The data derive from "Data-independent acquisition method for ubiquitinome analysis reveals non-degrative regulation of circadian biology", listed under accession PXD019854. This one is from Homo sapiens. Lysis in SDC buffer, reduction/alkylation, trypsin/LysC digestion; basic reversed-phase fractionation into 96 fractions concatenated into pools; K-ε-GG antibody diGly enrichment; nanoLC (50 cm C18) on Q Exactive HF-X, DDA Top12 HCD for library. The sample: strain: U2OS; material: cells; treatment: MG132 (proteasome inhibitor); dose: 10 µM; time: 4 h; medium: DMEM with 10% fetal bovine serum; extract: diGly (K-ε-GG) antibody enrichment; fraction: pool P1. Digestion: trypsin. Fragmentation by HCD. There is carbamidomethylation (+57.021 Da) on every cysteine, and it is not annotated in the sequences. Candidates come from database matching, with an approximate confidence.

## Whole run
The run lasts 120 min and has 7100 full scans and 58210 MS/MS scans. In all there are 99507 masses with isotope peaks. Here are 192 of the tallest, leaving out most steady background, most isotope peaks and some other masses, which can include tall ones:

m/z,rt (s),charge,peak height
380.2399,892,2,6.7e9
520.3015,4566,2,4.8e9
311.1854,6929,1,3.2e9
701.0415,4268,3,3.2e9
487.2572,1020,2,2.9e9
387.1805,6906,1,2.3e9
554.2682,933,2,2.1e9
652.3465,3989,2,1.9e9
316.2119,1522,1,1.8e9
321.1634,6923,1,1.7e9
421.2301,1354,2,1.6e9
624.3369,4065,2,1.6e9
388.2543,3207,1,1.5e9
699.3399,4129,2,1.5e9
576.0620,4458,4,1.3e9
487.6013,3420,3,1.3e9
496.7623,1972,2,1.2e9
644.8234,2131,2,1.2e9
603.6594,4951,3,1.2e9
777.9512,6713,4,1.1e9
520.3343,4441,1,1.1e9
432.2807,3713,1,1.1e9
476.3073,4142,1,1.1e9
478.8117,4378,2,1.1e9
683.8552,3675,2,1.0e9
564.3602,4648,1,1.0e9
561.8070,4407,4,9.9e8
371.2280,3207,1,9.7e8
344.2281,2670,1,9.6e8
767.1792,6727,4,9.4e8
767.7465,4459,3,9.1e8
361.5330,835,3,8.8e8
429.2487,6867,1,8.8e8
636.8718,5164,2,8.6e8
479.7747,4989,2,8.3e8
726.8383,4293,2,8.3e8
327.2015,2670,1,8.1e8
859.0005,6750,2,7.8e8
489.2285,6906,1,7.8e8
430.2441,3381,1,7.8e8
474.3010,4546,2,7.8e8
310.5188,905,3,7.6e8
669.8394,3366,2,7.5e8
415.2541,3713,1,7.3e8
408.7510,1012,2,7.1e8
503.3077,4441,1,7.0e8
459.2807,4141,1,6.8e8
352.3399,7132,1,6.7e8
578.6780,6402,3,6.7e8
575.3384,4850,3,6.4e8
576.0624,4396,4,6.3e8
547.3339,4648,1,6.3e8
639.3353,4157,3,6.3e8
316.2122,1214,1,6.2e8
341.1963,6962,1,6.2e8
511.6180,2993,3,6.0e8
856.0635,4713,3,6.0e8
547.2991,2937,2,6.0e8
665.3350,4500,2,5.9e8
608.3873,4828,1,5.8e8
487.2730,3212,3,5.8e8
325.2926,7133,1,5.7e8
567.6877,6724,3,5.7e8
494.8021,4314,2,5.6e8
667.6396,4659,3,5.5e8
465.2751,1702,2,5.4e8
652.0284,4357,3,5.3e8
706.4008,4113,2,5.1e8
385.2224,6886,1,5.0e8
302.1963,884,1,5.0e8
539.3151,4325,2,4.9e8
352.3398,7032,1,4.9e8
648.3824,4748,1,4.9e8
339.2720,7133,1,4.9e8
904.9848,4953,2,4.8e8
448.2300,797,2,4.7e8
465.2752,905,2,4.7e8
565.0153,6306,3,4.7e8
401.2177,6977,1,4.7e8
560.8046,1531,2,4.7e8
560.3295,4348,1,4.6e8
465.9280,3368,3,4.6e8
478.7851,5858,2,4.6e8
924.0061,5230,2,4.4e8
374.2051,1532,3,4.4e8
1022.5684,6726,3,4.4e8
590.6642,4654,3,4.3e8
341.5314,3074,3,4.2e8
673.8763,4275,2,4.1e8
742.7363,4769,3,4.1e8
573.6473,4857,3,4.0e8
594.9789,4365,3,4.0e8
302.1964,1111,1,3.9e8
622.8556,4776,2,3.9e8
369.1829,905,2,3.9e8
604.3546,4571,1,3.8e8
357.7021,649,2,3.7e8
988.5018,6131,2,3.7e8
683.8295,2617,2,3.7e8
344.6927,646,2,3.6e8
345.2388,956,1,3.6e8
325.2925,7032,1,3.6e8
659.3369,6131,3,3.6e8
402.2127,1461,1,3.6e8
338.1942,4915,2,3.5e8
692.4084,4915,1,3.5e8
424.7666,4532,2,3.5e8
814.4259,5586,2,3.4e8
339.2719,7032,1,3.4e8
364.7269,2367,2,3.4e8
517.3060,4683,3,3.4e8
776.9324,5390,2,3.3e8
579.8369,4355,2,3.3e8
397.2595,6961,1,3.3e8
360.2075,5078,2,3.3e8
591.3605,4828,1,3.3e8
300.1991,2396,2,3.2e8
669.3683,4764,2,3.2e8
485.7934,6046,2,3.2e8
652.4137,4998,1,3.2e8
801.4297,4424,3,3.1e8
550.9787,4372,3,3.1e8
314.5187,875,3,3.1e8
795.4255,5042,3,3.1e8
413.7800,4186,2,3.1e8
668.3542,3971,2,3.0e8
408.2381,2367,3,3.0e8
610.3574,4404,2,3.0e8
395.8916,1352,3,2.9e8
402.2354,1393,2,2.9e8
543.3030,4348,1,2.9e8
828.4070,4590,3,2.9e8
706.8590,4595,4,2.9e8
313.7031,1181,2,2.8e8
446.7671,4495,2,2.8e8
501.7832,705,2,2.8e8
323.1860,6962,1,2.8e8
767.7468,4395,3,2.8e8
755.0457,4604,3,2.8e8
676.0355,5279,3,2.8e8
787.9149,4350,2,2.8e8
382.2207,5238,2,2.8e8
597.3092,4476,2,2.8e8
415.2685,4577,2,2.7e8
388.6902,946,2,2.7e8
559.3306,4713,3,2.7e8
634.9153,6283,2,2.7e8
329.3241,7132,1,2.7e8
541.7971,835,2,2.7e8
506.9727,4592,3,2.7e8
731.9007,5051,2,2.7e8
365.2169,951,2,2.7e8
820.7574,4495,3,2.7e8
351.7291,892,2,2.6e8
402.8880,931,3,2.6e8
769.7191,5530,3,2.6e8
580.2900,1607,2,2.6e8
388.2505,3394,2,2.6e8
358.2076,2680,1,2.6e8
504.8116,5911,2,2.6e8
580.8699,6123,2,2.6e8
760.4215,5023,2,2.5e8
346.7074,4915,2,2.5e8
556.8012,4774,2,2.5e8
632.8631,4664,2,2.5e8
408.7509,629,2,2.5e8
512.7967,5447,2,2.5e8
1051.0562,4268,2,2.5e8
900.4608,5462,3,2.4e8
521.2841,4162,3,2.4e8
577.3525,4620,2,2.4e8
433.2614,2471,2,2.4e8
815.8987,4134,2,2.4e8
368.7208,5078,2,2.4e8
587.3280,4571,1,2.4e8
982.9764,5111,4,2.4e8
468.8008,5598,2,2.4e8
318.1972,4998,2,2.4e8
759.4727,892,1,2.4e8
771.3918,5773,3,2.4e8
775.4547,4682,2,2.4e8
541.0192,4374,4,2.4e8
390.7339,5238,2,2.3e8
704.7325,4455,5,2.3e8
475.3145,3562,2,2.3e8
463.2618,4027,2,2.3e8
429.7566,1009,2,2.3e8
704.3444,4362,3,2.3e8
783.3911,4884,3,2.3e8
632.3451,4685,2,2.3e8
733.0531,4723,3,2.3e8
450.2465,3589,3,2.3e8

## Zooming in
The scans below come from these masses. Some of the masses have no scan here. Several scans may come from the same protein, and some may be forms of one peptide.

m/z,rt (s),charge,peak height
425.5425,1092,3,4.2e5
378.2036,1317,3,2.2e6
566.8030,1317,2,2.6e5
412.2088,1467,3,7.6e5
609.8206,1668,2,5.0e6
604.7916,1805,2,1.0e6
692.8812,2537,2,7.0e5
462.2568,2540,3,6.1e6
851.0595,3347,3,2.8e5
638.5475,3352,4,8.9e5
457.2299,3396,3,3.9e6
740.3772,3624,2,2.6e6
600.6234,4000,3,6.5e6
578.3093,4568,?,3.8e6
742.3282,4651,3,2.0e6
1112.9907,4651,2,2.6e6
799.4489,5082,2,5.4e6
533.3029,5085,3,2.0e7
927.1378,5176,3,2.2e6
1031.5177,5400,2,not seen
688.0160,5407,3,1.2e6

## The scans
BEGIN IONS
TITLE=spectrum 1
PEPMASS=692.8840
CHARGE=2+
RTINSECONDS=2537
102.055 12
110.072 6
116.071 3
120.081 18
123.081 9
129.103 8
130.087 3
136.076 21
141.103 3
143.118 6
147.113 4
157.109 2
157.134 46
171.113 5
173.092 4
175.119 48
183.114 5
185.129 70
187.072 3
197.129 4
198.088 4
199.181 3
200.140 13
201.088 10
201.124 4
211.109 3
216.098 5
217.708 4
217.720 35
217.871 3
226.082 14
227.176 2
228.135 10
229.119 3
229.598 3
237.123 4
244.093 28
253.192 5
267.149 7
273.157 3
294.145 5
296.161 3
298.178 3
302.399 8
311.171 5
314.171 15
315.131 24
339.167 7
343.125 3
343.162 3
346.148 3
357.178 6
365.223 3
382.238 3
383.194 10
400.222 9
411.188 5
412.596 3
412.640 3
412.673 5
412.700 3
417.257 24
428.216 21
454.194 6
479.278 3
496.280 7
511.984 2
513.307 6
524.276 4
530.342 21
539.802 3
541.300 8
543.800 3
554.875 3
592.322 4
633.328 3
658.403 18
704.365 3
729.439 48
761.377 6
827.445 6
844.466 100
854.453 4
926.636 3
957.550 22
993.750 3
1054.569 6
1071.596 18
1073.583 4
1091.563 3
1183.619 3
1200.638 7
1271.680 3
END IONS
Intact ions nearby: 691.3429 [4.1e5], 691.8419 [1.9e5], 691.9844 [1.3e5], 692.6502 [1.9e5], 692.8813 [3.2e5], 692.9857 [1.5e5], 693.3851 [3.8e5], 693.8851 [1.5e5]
Peptide candidates:
1. LAENIDAQLK(gg)R [0.99]
Protein: Nuclear pore glycoprotein p62 (NUP62, P37198)
Ion assignments:
102.055	imm E
157.109	y1-H2O
157.134	a2
173.092	internal AE-CO
175.119	y1
185.129	b2
187.072	internal DA
200.140	internal NI-CO
201.088	internal AE
201.124	internal ID-CO
216.098	internal EN-CO
226.082	internal EN-H2O
228.135	internal NI
229.119	internal ID
244.093	internal EN
296.161	b3-H2O
314.171	b3
315.131	internal AEN
339.167	internal ENI-H2O
343.162	internal NID
357.178	internal ENI
365.223	y5^2+
400.222	a4
411.188	b4-NH3
417.257	y2
428.216	b4
479.278	y7^2+
513.307	a5
524.276	b5-NH3
530.342	y3
541.300	b5
658.403	y4
729.439	y5
827.445	y6-NH3
844.466	y6
957.550	y7
1054.569	y8-NH3
1071.596	y8
1183.619	y9-NH3
1200.638	y9
1271.680	y10

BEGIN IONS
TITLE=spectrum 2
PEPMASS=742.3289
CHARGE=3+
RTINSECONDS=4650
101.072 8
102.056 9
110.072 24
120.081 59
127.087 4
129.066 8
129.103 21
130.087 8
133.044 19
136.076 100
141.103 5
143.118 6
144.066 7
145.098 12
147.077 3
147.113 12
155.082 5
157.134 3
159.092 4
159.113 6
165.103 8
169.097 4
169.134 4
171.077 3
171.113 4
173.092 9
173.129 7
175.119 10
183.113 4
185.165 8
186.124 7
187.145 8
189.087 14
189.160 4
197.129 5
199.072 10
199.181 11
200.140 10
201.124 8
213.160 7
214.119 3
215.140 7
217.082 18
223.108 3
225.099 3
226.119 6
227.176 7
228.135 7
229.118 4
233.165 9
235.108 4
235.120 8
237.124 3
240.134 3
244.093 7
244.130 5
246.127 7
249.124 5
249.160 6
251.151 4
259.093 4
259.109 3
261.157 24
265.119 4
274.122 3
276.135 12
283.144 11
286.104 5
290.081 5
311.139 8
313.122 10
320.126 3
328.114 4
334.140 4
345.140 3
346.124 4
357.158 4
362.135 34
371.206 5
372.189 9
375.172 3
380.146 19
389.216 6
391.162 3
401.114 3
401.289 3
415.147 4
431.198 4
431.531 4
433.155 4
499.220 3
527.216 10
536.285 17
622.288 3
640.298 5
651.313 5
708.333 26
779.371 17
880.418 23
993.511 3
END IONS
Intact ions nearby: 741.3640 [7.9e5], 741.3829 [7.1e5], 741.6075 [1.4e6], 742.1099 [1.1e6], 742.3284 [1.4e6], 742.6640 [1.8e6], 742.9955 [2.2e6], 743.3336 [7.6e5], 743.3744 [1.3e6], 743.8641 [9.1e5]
Peptide candidates:
1. DTYFLSSEECITAGDFQNK [0.99]
Protein: Nuclear protein localization protein 4 homolog (NPLOC4, Q8TAT6)
Ion assignments:
101.072	imm Q
102.056	imm E
120.081	imm F
129.066	internal AG
129.103	y1-H2O
130.087	y1-NH3
133.044	imm C(cam)
136.076	imm Y
145.098	internal TA-CO
147.113	y1
155.082	internal TA-H2O
173.092	internal TA
173.129	internal LS-CO
183.113	internal LS-H2O
187.145	internal IT-CO
189.087	a2
197.129	internal IT-H2O
199.072	b2-H2O
201.124	internal LS
215.140	internal IT
217.082	b2
237.124	internal TY-CO
244.093	internal AGD
244.130	y2-NH3
246.127	internal CI-CO
259.093	internal EE
261.157	y2
265.119	internal TY
274.122	internal CI
276.135	internal FQ
283.144	internal YF-CO
290.081	internal EC
311.139	internal YF
320.126	internal GDF
328.114	internal SEE-H2O
345.140	internal TAGD
346.124	internal SEE
357.158	internal CIT-H2O
362.135	b3-H2O
371.206	y3-H2O
372.189	y3-NH3
375.172	internal CIT
380.146	b3
389.216	y3
391.162	internal DFQ
433.155	internal SSEE
499.220	a4
527.216	b4
536.285	y4
622.288	b5-H2O
640.298	b5
651.313	y5
708.333	y6
779.371	y7
880.418	y8
993.511	y9

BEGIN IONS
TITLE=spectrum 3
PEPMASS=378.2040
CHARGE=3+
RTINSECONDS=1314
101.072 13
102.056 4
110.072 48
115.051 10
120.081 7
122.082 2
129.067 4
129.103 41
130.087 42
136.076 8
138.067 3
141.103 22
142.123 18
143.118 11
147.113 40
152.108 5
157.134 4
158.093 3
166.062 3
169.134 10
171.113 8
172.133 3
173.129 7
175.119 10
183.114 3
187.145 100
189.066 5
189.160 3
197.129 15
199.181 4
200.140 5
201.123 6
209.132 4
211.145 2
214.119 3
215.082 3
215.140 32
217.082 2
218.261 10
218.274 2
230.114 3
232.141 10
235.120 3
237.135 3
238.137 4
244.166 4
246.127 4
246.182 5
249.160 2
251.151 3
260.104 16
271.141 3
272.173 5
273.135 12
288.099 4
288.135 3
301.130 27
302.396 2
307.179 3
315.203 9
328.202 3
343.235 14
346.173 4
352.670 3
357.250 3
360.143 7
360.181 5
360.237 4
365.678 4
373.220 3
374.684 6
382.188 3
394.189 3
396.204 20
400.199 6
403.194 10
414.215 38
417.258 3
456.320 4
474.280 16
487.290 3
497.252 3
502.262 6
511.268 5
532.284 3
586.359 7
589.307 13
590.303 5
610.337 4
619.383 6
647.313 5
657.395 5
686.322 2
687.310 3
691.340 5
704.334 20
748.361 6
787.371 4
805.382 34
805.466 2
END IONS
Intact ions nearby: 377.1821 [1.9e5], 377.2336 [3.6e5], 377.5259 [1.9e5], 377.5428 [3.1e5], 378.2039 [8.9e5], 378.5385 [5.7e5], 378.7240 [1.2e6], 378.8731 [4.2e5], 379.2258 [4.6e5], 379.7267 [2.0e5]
Peptide candidates:
1. KKQGCNK(gg)R [0.85]
Protein: DNA excision repair protein ERCC-6 (ERCC6, Q03468)
Ion assignments:
101.072	imm Q
129.103	b2^2+
158.093	y1-NH3
175.119	y1
209.132	y2^2+
346.173	y4^2+
374.684	y5^2+
417.258	y2
691.340	y4
748.361	y5

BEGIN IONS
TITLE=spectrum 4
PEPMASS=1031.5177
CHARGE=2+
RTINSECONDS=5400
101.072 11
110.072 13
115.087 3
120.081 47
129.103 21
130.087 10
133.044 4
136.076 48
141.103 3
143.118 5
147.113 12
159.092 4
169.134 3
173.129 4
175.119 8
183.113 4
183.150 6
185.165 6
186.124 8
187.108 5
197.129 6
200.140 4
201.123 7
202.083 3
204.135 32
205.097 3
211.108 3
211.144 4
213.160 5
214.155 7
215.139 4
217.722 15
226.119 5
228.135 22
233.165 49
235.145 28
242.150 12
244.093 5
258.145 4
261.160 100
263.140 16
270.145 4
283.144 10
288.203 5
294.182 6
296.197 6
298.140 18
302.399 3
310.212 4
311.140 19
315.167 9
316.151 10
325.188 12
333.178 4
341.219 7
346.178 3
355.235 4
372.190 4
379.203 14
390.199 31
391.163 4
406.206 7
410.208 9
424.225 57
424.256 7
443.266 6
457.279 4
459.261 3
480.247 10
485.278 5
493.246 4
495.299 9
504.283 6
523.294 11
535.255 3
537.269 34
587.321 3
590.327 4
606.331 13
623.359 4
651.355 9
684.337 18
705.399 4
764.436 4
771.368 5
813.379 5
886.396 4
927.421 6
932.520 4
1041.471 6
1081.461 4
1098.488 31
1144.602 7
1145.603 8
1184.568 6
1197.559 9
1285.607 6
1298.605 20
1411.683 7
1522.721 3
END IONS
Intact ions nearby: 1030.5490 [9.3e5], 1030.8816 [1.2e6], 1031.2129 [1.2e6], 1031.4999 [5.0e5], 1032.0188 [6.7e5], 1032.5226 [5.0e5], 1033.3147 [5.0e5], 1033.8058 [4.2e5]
Peptide candidates:
1. IFYVQLTVGNNEFFGEGK [0.99]
Protein: Double-stranded RNA-binding protein Staufen homolog 2 (STAU2, Q9NUL3)
Ion assignments:
101.072	imm Q
120.081	imm F
129.103	y1-H2O
130.087	y1-NH3
136.076	imm Y
147.113	y1
173.129	internal TV-CO
183.113	internal TV-H2O
186.124	y2-H2O
187.108	y2-NH3
197.129	internal LT-H2O
200.140	internal VQ-CO
201.123	internal TV
204.135	y2
205.097	internal FG
214.155	internal QL-CO
215.139	internal LT
228.135	internal VQ
233.165	a2
235.145	internal YV-CO
242.150	internal QL
244.093	internal NE
258.145	internal TVG
261.160	b2
263.140	internal YV
283.144	internal FY-CO
311.140	internal FY
315.167	y3-H2O
316.151	y3-NH3
333.178	y3
341.219	internal VQL
372.190	y4-H2O
390.199	y4
391.163	internal NEF
410.208	internal FYV
424.225	b3
495.299	a4
504.283	internal YVQL
523.294	b4
537.269	y5
623.359	a5
651.355	b5
684.337	y6
764.436	b6
813.379	y7
927.421	y8
1041.471	y9
1081.461	y10-NH3
1098.488	y10
1197.559	y11
1298.605	y12
1411.683	y13
1522.721	y14-NH3

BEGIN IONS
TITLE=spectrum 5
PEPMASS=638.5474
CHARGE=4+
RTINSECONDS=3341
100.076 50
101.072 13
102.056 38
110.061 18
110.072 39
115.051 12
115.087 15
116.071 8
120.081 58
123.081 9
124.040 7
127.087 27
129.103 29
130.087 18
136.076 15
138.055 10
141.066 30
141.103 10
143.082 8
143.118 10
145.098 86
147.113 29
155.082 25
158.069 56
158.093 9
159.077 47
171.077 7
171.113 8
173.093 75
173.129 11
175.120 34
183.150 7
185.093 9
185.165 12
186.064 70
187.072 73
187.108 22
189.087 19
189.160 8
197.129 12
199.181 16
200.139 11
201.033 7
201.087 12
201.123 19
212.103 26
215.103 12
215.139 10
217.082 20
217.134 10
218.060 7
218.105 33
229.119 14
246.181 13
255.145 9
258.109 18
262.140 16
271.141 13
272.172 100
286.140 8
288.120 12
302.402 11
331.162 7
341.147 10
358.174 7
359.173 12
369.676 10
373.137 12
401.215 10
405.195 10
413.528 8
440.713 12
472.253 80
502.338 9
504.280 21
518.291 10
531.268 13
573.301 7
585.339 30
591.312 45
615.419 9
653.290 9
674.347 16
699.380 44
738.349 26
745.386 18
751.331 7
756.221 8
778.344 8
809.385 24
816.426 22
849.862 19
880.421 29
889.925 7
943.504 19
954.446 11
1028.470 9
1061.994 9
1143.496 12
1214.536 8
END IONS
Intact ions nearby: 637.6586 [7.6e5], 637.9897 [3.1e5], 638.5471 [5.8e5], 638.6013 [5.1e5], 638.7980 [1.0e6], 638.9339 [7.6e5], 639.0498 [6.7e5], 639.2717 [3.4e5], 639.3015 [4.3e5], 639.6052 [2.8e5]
Peptide candidates:
1. ATGEADVEFVTHEDAVAAM(ox)SK(gg)DK [0.99]
Protein: Heterogeneous nuclear ribonucleoprotein H3 (HNRNPH3, P31942)
Ion assignments:
102.056	imm E
110.072	imm H
120.081	imm F
129.103	y1-H2O
130.087	y1-NH3
145.098	a2
147.113	y1
155.082	b2-H2O
173.093	b2
212.103	b3-H2O
258.109	internal GEA
262.140	y2
286.140	internal ADV
288.120	internal TGE
341.147	b4-H2O
369.676	y5^2+
373.137	internal GEAD
405.195	y6^2+
440.713	y7^2+
504.280	y3
573.301	y4-H2O
591.312	y4
674.347	y5-CH4SO
738.349	y5
745.386	y6-CH4SO
751.331	b14^2+
809.385	y6
816.426	y7-CH4SO
880.421	y7
889.925	y15^2+
954.446	y16^2+

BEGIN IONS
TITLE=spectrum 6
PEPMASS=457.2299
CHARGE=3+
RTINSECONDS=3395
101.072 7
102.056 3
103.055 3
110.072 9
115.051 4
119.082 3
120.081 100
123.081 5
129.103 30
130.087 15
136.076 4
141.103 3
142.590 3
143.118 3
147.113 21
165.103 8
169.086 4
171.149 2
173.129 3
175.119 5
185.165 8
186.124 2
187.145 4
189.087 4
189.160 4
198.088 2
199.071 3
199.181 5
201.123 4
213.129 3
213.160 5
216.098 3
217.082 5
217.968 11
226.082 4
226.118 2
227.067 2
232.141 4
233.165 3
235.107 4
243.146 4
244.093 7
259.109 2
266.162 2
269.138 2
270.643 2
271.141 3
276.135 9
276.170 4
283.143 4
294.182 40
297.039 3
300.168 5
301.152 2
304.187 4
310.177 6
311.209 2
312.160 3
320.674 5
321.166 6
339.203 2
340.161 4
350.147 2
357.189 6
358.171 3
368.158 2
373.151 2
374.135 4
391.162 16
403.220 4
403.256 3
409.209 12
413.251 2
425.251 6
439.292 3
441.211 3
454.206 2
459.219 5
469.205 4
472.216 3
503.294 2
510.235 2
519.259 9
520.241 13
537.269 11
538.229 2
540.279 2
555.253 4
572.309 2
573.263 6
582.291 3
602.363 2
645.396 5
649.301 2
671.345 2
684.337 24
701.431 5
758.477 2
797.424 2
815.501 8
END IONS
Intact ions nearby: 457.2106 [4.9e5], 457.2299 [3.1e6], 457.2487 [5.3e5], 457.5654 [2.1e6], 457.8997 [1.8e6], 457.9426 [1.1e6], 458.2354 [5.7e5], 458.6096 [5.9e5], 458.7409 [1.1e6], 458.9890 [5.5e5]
Peptide candidates:
1. NK(gg)DTLFQDFK [0.99]
Protein: Unconventional myosin-Id (MYO1D, O94832)
Ion assignments:
101.072	imm Q
120.081	imm F
129.103	y1-H2O
130.087	y1-NH3
147.113	y1
189.087	internal DT-CO
199.071	internal DT-H2O
216.098	internal QD-CO
217.082	internal DT
244.093	internal QD
269.138	y4^2+
276.135	internal FQ
276.170	y2-H2O
294.182	y2
340.161	b2-NH3
357.189	b2
358.171	internal K(gg)D
391.162	internal FQD
409.209	y3
441.211	internal K(gg)DT-H2O
454.206	b3-H2O
459.219	internal K(gg)DT
472.216	b3
519.259	y4-H2O
520.241	y4-NH3
537.269	y4
538.229	internal FQDF
555.253	b4-H2O
572.309	internal K(gg)DTL
573.263	b4
684.337	y5
797.424	y6

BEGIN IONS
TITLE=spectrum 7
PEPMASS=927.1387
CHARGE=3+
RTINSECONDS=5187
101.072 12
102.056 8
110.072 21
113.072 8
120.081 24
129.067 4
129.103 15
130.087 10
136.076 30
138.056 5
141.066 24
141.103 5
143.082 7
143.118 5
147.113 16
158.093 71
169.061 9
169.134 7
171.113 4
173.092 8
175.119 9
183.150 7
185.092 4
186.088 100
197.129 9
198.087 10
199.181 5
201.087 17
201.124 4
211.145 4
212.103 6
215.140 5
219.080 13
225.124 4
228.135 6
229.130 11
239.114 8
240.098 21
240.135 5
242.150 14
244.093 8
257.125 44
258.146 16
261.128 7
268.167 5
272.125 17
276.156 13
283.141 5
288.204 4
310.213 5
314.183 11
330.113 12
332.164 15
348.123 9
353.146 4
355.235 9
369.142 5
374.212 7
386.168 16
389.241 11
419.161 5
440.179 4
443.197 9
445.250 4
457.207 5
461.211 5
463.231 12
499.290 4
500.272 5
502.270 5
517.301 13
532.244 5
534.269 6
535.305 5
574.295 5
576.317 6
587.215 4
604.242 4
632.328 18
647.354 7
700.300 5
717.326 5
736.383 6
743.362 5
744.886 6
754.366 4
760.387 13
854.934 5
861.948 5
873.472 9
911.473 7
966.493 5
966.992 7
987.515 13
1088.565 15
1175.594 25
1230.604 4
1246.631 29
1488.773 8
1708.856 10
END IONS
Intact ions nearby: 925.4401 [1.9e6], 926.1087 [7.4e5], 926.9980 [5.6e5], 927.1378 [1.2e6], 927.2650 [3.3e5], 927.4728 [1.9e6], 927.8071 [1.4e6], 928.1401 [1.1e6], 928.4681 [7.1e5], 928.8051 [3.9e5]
Peptide candidates:
1. NAAEAM(ox)LLQLGYK(gg)ASTNLQDQLEK [0.99]
Protein: Double-stranded RNA-binding protein Staufen homolog 2 (STAU2, Q9NUL3)
Ion assignments:
101.072	imm Q
102.056	imm E
129.103	y1-H2O
130.087	y1-NH3
136.076	imm Y
143.082	internal AA
143.118	internal LG-CO
147.113	y1
158.093	a2
169.061	b2-NH3
171.113	internal LG
173.092	internal AE-CO
186.088	b2
201.087	internal AE
219.080	internal AM(ox)
228.135	internal NL
229.130	a3
239.114	b3-H2O
240.098	b3-NH3
242.150	internal LQ
244.093	internal QD
257.125	b3
258.146	y2-H2O
261.128	internal M(ox)L
272.125	internal AAE
276.156	y2
314.183	internal K(gg)A
330.113	internal EAM(ox)-H2O
332.164	internal AM(ox)L
348.123	internal EAM(ox)
355.235	internal LLQ
369.142	b4-NH3
374.212	internal M(ox)LL
386.168	b4
389.241	y3
419.161	internal AEAM(ox)
440.179	b5-NH3
445.250	internal AM(ox)LL
457.207	b5
461.211	internal EAM(ox)L
463.231	internal GYK(gg)
499.290	y4-H2O
500.272	y4-NH3
502.270	internal M(ox)LLQ
517.301	y4
534.269	internal GYK(gg)A
576.317	internal LGYK(gg)
587.215	b6-NH3
604.242	b6
632.328	y5
700.300	b7-NH3
717.326	b7
743.362	y6-NH3
744.886	y12^2+
760.387	y6
854.934	y14^2+
873.472	y7
911.473	y15^2+
966.493	y16-H2O^2+
966.992	y16-NH3^2+
987.515	y8
1088.565	y9
1175.594	y10
1246.631	y11
1488.773	y12
1708.856	y14

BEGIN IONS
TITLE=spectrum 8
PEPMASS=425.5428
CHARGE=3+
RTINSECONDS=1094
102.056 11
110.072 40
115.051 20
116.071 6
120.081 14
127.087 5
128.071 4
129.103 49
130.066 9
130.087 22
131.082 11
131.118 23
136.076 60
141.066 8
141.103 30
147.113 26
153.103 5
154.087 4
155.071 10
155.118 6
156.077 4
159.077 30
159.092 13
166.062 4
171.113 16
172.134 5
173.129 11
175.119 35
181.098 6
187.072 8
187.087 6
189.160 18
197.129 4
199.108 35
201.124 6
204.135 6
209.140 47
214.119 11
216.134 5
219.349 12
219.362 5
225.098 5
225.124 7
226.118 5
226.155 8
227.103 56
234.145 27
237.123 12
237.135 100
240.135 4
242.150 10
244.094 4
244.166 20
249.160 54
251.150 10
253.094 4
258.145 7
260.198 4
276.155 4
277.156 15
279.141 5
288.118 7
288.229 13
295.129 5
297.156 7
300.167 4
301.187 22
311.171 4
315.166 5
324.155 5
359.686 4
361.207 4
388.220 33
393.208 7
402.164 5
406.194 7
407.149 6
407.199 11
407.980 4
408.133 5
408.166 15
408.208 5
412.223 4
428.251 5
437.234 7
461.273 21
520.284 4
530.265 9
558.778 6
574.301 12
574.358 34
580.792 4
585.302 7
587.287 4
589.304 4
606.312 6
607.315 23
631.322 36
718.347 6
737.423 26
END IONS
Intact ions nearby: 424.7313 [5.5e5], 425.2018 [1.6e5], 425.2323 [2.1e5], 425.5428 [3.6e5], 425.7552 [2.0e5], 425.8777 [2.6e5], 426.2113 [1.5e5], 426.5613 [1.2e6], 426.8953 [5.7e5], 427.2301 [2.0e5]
Peptide candidates:
1. TGENK(gg)GWSGPK [0.99]
Protein: Double-stranded RNA-binding protein Staufen homolog 2 (STAU2, Q9NUL3)
Ion assignments:
102.056	imm E
129.103	y1-H2O
130.087	y1-NH3
131.082	a2
141.066	b2-H2O
147.113	y1
159.077	b2
159.092	imm W
226.155	y2-H2O
244.166	y2
279.141	y5-NH3^2+
288.118	b3
301.187	y3
388.220	y4
402.164	b4
437.234	y7^2+
558.778	y9^2+
574.301	y5
587.287	y10^2+
631.322	y6

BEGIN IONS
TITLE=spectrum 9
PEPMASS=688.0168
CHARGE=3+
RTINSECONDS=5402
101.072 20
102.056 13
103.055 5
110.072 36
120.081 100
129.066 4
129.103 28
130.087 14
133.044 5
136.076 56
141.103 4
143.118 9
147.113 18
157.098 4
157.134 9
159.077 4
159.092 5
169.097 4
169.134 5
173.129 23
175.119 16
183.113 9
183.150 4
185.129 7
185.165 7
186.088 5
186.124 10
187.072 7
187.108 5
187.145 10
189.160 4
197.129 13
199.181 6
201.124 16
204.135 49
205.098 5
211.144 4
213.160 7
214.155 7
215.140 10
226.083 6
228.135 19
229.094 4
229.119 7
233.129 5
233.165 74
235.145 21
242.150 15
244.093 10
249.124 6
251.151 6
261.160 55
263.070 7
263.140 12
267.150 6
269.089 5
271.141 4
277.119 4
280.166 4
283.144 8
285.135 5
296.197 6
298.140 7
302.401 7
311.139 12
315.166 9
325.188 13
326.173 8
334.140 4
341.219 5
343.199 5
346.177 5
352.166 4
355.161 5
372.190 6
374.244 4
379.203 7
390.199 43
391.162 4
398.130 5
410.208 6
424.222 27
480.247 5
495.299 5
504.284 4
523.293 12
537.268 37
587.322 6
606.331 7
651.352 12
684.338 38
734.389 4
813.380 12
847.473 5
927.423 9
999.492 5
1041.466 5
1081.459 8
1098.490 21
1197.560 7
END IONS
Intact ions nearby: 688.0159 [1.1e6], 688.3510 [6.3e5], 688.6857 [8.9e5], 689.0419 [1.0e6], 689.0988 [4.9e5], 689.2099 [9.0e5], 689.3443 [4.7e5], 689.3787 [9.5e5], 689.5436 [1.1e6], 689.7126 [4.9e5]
Same neutral mass as scan 4, in a different charge state and at about the same time. The peaks in common include that scan's y4, y5, y6, y7, y8, y9, y10 and y11.
Peptide candidates:
1. IFYVQLTVGNNEFFGEGK [0.99]
Protein: Double-stranded RNA-binding protein Staufen homolog 2 (STAU2, Q9NUL3)
Ion assignments:
101.072	imm Q
102.056	imm E
120.081	imm F
129.103	y1-H2O
130.087	y1-NH3
136.076	imm Y
147.113	y1
157.098	internal VG
159.077	internal GE-CO
173.129	internal TV-CO
183.113	internal TV-H2O
186.124	y2-H2O
187.072	internal GE
187.108	y2-NH3
187.145	internal LT-CO
197.129	internal LT-H2O
201.124	internal TV
204.135	y2
205.098	internal FG
214.155	internal QL-CO
215.140	internal LT
226.083	internal NE-H2O
228.135	internal VQ
229.094	internal NN
233.165	a2
235.145	internal YV-CO
242.150	internal QL
244.093	internal NE
249.124	internal EF-CO
261.160	b2
263.140	internal YV
271.141	internal VGN
277.119	internal EF
283.144	internal FY-CO
311.139	internal FY
315.166	y3-H2O
325.188	internal QLT-H2O
334.140	internal FGE
341.219	internal VQL
343.199	internal QLT
352.166	internal FFG
372.190	y4-H2O
390.199	y4
391.162	internal NEF
410.208	internal FYV
424.222	b3
495.299	a4
504.284	internal YVQL
523.293	b4
537.268	y5
651.352	b5
684.338	y6
813.380	y7
847.473	b7-H2O
927.423	y8
1041.466	y9
1081.459	y10-NH3
1098.490	y10
1197.560	y11

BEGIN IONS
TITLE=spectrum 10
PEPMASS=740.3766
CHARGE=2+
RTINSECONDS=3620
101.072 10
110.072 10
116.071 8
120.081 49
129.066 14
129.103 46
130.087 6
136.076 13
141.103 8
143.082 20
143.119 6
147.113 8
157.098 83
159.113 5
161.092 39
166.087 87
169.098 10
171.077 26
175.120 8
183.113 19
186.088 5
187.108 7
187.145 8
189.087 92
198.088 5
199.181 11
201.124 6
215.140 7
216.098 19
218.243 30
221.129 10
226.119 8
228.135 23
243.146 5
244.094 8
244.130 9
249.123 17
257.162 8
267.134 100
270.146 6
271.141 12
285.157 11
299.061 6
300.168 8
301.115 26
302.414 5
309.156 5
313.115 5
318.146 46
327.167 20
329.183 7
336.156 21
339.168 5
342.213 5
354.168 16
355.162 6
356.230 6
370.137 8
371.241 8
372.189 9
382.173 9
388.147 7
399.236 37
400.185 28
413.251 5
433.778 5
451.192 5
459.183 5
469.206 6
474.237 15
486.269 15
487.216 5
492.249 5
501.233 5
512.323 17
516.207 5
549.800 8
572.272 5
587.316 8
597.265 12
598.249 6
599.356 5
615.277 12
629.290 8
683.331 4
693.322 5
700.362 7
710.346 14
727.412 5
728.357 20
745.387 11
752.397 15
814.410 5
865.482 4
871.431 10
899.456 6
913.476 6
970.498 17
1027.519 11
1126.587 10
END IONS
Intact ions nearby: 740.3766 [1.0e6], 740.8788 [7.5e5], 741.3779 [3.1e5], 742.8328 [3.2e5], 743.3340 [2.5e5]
Peptide candidates:
1. VGAGDSQLK(gg)GVSTF [0.99]
Protein: DNA mismatch repair protein Msh2 (MSH2, P43246)
Ion assignments:
101.072	imm Q
120.081	imm F
129.066	internal GA
129.103	a2
157.098	b2
159.113	internal VS-CO
161.092	internal ST-CO
166.087	y1
169.098	internal VS-H2O
171.077	internal ST-H2O
186.088	internal GAG
187.108	internal VS
189.087	internal ST
198.088	internal SQ-H2O
216.098	internal SQ
226.119	internal GVS-H2O
228.135	b3
244.094	internal AGD
244.130	internal GVS
249.123	y2-H2O
257.162	a4
267.134	y2
285.157	b4
300.168	internal K(gg)G
301.115	internal GAGD
329.183	internal SQL
336.156	y3-H2O
354.168	y3
356.230	internal LK(gg)
372.189	a5
382.173	b5-H2O
388.147	internal GDSQ
399.236	internal K(gg)GV
400.185	b5
413.251	internal LK(gg)G
469.206	b6-H2O
486.269	internal K(gg)GVS
487.216	b6
492.249	y5-H2O
512.323	internal LK(gg)GV
597.265	b7-H2O
598.249	b7-NH3
615.277	b7
700.362	a8
710.346	b8-H2O
728.357	b8
752.397	y6
865.482	y7
970.498	b9
1027.519	b10
1126.587	b11

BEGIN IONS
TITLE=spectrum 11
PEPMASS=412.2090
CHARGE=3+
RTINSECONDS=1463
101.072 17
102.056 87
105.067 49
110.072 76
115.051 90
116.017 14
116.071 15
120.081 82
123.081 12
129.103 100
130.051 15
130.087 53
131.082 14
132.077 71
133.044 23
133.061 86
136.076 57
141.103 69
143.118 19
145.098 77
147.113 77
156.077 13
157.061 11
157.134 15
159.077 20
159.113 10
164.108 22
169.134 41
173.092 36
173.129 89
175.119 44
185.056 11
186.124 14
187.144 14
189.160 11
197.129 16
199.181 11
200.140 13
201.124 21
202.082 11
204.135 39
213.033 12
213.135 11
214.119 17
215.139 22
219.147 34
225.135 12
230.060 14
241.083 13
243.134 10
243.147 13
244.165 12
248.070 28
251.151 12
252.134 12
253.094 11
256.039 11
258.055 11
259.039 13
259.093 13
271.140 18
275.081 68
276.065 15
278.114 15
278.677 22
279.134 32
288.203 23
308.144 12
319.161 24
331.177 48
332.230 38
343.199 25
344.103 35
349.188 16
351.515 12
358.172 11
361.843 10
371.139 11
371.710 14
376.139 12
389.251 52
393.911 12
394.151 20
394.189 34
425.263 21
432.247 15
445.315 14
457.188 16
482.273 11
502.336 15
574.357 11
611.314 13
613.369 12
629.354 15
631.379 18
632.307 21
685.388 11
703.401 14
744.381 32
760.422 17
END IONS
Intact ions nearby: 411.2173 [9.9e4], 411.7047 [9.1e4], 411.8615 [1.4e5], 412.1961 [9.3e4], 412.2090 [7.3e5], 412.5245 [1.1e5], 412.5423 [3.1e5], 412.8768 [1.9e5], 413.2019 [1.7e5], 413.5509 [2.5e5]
Peptide candidates:
1. NCSIEEIK(gg)K [0.90]
Protein: Caspase activity and apoptosis inhibitor 1 (CAAP1, Q9H8G2)
Ion assignments:
102.056	imm E
129.103	y1-H2O
130.087	y1-NH3
133.044	imm C(cam)
147.113	y1
258.055	b2-NH3
275.081	b2
344.103	b3-H2O
371.710	y5-H2O^2+
389.251	y2
457.188	b4-H2O
502.336	y3
613.369	y4-H2O
631.379	y4
760.422	y5

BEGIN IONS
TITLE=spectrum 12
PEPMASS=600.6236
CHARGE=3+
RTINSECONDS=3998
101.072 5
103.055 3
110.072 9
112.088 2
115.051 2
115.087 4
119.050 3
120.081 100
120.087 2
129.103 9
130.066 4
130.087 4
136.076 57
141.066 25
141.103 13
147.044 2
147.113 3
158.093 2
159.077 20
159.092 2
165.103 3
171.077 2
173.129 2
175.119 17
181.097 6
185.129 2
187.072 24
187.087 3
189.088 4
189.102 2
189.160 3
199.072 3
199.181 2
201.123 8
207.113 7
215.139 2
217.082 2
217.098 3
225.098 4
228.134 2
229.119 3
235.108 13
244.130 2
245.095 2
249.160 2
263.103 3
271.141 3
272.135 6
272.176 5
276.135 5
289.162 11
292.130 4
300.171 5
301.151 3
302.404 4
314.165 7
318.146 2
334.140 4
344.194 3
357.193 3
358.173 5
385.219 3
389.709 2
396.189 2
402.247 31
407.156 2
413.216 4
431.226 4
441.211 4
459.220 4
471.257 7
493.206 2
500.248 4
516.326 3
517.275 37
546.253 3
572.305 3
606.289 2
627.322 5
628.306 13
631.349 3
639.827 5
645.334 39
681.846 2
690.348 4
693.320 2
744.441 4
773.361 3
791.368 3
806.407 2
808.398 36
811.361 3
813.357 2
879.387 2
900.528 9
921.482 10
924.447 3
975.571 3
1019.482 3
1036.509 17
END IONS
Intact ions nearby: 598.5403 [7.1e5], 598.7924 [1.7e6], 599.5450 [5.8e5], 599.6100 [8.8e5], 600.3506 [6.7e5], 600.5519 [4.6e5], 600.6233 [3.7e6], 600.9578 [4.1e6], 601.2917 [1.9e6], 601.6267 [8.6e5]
Peptide candidates:
1. ADFSTK(gg)DIYQDLNR [0.99]
Protein: DNA mismatch repair protein Msh2 (MSH2, P43246)
Ion assignments:
101.072	imm Q
112.088	imm R-NH3
120.081	imm F
136.076	imm Y
158.093	y1-NH3
159.077	a2
171.077	internal ST-H2O
175.119	y1
187.072	b2
189.088	internal ST
201.123	internal DI-CO
207.113	internal FS-CO
217.098	internal FS-H2O
228.134	internal LN
229.119	internal DI
235.108	internal FS
263.103	internal DF
272.135	y2-NH3
289.162	y2
292.130	internal YQ
314.165	y5-H2O^2+
334.140	b3
344.194	internal TK(gg)
358.173	internal K(gg)D
385.219	y3-NH3
396.189	y6-NH3^2+
402.247	y3
407.156	internal YQD
413.216	internal STK(gg)-H2O
431.226	internal STK(gg)
441.211	internal TK(gg)D-H2O
459.220	internal TK(gg)D
471.257	internal K(gg)DI
500.248	y4-NH3
517.275	y4
546.253	internal STK(gg)D
572.305	internal TK(gg)DI
627.322	y5-H2O
628.306	y5-NH3
639.827	y9^2+
645.334	y5
690.348	y10^2+
791.368	y6-NH3
808.398	y6
879.387	b7
921.482	y7
1019.482	y8-NH3
1036.509	y8

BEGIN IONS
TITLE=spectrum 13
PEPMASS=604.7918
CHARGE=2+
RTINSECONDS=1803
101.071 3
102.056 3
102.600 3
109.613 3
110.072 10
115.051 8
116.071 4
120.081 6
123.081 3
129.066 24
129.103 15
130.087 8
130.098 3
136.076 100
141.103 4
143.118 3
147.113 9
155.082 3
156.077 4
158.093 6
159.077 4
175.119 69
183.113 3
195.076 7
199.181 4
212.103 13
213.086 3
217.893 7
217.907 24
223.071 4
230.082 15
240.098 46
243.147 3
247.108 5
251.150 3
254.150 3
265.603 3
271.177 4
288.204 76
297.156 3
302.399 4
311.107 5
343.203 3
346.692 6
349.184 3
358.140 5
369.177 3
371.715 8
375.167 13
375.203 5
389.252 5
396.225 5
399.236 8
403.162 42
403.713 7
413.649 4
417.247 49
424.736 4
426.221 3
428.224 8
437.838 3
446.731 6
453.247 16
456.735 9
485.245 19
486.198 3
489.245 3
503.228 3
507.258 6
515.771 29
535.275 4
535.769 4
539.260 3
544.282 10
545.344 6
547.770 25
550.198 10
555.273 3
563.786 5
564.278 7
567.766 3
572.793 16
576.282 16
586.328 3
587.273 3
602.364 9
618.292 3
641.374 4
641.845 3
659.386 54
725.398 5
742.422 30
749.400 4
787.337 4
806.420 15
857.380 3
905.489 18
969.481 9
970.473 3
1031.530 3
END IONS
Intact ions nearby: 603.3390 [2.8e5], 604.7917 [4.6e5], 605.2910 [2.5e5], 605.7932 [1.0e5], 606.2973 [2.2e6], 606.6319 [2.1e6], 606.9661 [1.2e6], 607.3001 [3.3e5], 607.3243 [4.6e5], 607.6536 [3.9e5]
Peptide candidates:
1. (pyro)-QQYM(ox)K(gg)ELR [0.99]
Protein: SWI/SNF-related matrix-associated actin-dependent regulator of chromatin subfamily E member 1-related (HMG20B, Q9P0W2)
Ion assignments:
101.071	imm Q
102.056	imm E
136.076	imm Y
158.093	y1-NH3
175.119	y1
212.103	a2
223.071	b2-NH3
240.098	b2
271.177	y2-NH3
288.204	y2
311.107	internal YM(ox)
371.715	y5-CH4SO^2+
375.167	a3
399.236	y3-H2O
403.162	b3
403.713	y5^2+
417.247	y3
453.247	y6-CH4SO^2+
485.245	y6^2+
486.198	b4-CH4SO
550.198	b4
572.793	p-CH4SO^2+
641.374	y4-H2O
659.386	y4
742.422	y5-CH4SO
806.420	y5
857.380	b6-CH4SO
905.489	y6-CH4SO
969.481	y6

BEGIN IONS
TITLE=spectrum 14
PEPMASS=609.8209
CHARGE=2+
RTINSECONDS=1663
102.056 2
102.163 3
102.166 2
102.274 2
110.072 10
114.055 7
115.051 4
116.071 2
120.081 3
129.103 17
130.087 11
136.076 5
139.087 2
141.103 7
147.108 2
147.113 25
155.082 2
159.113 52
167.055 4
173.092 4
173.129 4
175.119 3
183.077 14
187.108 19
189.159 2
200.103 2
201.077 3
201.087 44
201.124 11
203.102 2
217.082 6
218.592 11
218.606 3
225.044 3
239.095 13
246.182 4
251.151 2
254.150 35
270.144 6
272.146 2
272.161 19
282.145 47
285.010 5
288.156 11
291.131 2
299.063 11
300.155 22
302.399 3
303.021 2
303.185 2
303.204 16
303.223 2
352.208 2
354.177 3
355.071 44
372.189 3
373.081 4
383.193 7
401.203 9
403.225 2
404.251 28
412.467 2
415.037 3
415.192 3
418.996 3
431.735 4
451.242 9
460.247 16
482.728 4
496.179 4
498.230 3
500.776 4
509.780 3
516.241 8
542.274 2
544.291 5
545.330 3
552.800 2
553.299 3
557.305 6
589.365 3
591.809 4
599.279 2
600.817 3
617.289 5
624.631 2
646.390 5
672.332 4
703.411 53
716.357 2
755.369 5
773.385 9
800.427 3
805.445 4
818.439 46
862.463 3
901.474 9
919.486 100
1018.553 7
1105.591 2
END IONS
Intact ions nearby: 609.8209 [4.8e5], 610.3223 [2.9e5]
Peptide candidates:
1. (ac)-ASVTDGK(gg)TGVK [0.99]
Protein: Ras-related protein Rab-3B (RAB3B, P20337)
Ion assignments:
114.055	b1
129.103	y1-H2O
130.087	y1-NH3
147.113	y1
159.113	internal SV-CO
173.092	a2
173.129	internal VT-CO
183.077	b2-H2O
187.108	internal SV
201.087	b2
201.124	internal VT
217.082	internal TD
246.182	y2
270.144	internal SVT-H2O
272.161	a3
282.145	b3-H2O
288.156	internal SVT
300.155	b3
303.204	y3
352.208	y6^2+
383.193	b4-H2O
401.203	b4
404.251	y4
415.192	internal DGK(gg)
451.242	y8-H2O^2+
460.247	y8^2+
500.776	y9-H2O^2+
509.780	y9^2+
516.241	internal TDGK(gg)
544.291	y10-H2O^2+
553.299	y10^2+
600.817	p-H2O^2+
646.390	y5
703.411	y6
800.427	y7-H2O
818.439	y7
901.474	y8-H2O
919.486	y8
1018.553	y9
1105.591	y10

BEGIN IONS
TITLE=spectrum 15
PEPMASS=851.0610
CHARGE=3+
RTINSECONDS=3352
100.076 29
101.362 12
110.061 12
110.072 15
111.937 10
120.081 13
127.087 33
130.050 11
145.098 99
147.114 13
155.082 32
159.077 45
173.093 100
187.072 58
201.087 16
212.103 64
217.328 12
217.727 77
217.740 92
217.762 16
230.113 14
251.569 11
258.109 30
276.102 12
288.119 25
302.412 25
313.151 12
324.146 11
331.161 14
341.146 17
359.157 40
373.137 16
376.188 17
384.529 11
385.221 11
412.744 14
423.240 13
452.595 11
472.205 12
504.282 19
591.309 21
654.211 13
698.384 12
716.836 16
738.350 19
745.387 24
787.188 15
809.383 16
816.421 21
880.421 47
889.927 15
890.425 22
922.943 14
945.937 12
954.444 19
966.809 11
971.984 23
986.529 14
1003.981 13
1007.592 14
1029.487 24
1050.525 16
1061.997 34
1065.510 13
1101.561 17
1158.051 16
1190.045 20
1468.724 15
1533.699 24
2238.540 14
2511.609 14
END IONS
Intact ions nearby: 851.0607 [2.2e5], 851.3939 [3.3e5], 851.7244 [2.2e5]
Same neutral mass as scan 5, in a different charge state and at about the same time. The peaks in common include scan 5's y1, y3, y4, y5, y6, y7, y15^2+ and y16^2+.
Peptide candidates:
1. ATGEADVEFVTHEDAVAAM(ox)SK(gg)DK [0.95]
Protein: Heterogeneous nuclear ribonucleoprotein H3 (HNRNPH3, P31942)
Ion assignments:
110.072	imm H
120.081	imm F
145.098	a2
147.114	y1
155.082	b2-H2O
173.093	b2
212.103	b3-H2O
230.113	b3
258.109	internal GEA
288.119	internal TGE
331.161	a4
341.146	b4-H2O
359.157	b4
373.137	internal GEAD
376.188	internal VEF
504.282	y3
591.309	y4
738.350	y5
745.387	y6-CH4SO
809.383	y6
816.421	y7-CH4SO
880.421	y7
889.927	y15^2+
890.425	y15^2+ isotope
945.937	y16-NH3^2+
954.444	y16^2+
971.984	y17-CH4SO^2+
986.529	y9-CH4SO
1003.981	y17^2+
1050.525	y9
1101.561	y10-CH4SO
1158.051	y21-CH4SO^2+
1190.045	y21^2+

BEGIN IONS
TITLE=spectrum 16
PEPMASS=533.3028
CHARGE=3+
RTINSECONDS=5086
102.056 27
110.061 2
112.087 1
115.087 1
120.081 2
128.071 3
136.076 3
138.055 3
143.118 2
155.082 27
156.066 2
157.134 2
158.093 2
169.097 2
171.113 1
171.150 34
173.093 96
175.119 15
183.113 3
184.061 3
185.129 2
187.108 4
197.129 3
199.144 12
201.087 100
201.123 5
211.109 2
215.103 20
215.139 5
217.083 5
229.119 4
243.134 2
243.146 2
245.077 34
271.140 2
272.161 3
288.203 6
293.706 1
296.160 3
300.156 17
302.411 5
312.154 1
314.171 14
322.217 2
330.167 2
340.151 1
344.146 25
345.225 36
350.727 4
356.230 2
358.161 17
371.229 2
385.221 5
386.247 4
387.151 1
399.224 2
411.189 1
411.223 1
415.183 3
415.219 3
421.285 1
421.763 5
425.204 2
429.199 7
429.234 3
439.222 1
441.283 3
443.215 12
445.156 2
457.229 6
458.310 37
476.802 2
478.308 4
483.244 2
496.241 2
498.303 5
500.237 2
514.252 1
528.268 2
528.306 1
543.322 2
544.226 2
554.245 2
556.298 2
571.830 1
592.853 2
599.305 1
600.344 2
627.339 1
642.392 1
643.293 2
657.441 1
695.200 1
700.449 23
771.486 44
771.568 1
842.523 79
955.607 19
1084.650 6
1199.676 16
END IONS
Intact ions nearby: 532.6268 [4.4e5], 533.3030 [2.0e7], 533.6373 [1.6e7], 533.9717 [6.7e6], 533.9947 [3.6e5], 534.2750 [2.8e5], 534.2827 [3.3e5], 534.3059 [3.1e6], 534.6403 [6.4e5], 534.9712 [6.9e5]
Peptide candidates:
1. AEVVDEIAAK(gg)LGLR [0.99]
Protein: Nuclear protein localization protein 4 homolog (NPLOC4, Q8TAT6)
Ion assignments:
102.056	imm E
112.087	imm R-NH3
143.118	internal LG-CO
157.134	internal IA-CO
158.093	y1-NH3
171.113	internal LG
171.150	internal VV-CO
173.093	a2
175.119	y1
185.129	internal IA
187.108	internal VD-CO
199.144	internal VV
201.087	b2
201.123	internal EV-CO
211.109	internal EV-H2O
215.103	internal VD
215.139	internal EI-CO
217.083	internal DE-CO
229.119	internal EV
243.134	internal EI
245.077	internal DE
272.161	a3
288.203	y2
300.156	b3
314.171	internal VVD
340.151	internal DEI-H2O
344.146	internal VDE
345.225	y3
350.727	y5^2+
356.230	internal K(gg)L
358.161	internal DEI
371.229	a4
385.221	internal AAK(gg)
386.247	y6^2+
399.224	b4
421.763	y7^2+
429.199	internal DEIA
441.283	y4-NH3
443.215	internal EVVD
457.229	internal VDEI
458.310	y4
478.308	y8^2+
496.241	b5-H2O
498.303	internal IAAK(gg)
514.252	b5
600.344	y10^2+
627.339	b11^2+
643.293	b6
700.449	y5
771.486	y6
842.523	y7
955.607	y8
1084.650	y9
1199.676	y10

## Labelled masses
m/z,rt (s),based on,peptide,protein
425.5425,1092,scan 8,TGENK(gg)GWSGPK,STAU2
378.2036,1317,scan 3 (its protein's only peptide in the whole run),KKQGCNK(gg)R,ERCC6 (rests on one peptide)
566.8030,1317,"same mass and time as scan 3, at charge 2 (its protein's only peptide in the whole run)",KKQGCNK(gg)R,ERCC6 (rests on one peptide)
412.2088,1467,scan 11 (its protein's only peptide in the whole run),NCSIEEIK(gg)K,CAAP1 (rests on one peptide)
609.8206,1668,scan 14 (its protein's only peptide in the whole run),(ac)-ASVTDGK(gg)TGVK,RAB3B (rests on one peptide)
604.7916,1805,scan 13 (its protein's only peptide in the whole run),(pyro)-QQYM(ox)K(gg)ELR,HMG20B (rests on one peptide)
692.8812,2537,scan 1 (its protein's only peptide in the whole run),LAENIDAQLK(gg)R,NUP62 (rests on one peptide)
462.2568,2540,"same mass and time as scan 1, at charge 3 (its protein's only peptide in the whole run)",LAENIDAQLK(gg)R,NUP62 (rests on one peptide)
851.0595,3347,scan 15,ATGEADVEFVTHEDAVAAM(ox)SK(gg)DK,HNRNPH3
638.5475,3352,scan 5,ATGEADVEFVTHEDAVAAM(ox)SK(gg)DK,HNRNPH3
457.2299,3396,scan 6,NK(gg)DTLFQDFK,MYO1D
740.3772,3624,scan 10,VGAGDSQLK(gg)GVSTF,MSH2
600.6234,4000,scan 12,ADFSTK(gg)DIYQDLNR,MSH2
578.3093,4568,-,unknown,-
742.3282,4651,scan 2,DTYFLSSEECITAGDFQNK,NPLOC4
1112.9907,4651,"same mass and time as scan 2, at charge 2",DTYFLSSEECITAGDFQNK,NPLOC4
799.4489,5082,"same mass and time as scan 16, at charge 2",AEVVDEIAAK(gg)LGLR,NPLOC4
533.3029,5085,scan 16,AEVVDEIAAK(gg)LGLR,NPLOC4
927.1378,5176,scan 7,NAAEAM(ox)LLQLGYK(gg)ASTNLQDQLEK,STAU2
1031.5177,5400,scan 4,IFYVQLTVGNNEFFGEGK,STAU2
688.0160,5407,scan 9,IFYVQLTVGNNEFFGEGK,STAU2

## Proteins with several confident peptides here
- Scans 2 and 16: 2 peptides of Nuclear protein localization protein 4 homolog (NPLOC4, Q8TAT6). These scans cover residues 293-306 and 332-350 of its 608 residues.
- Scans 4, 7, 8 and 9: 3 peptides of Double-stranded RNA-binding protein Staufen homolog 2 (STAU2, Q9NUL3). These scans cover residues 145-162 and 364-398 of its 570 residues.
- Scans 10 and 12: 2 peptides of DNA mismatch repair protein Msh2 (MSH2, P43246). These scans cover residues 230-243 and 712-725 of its 934 residues.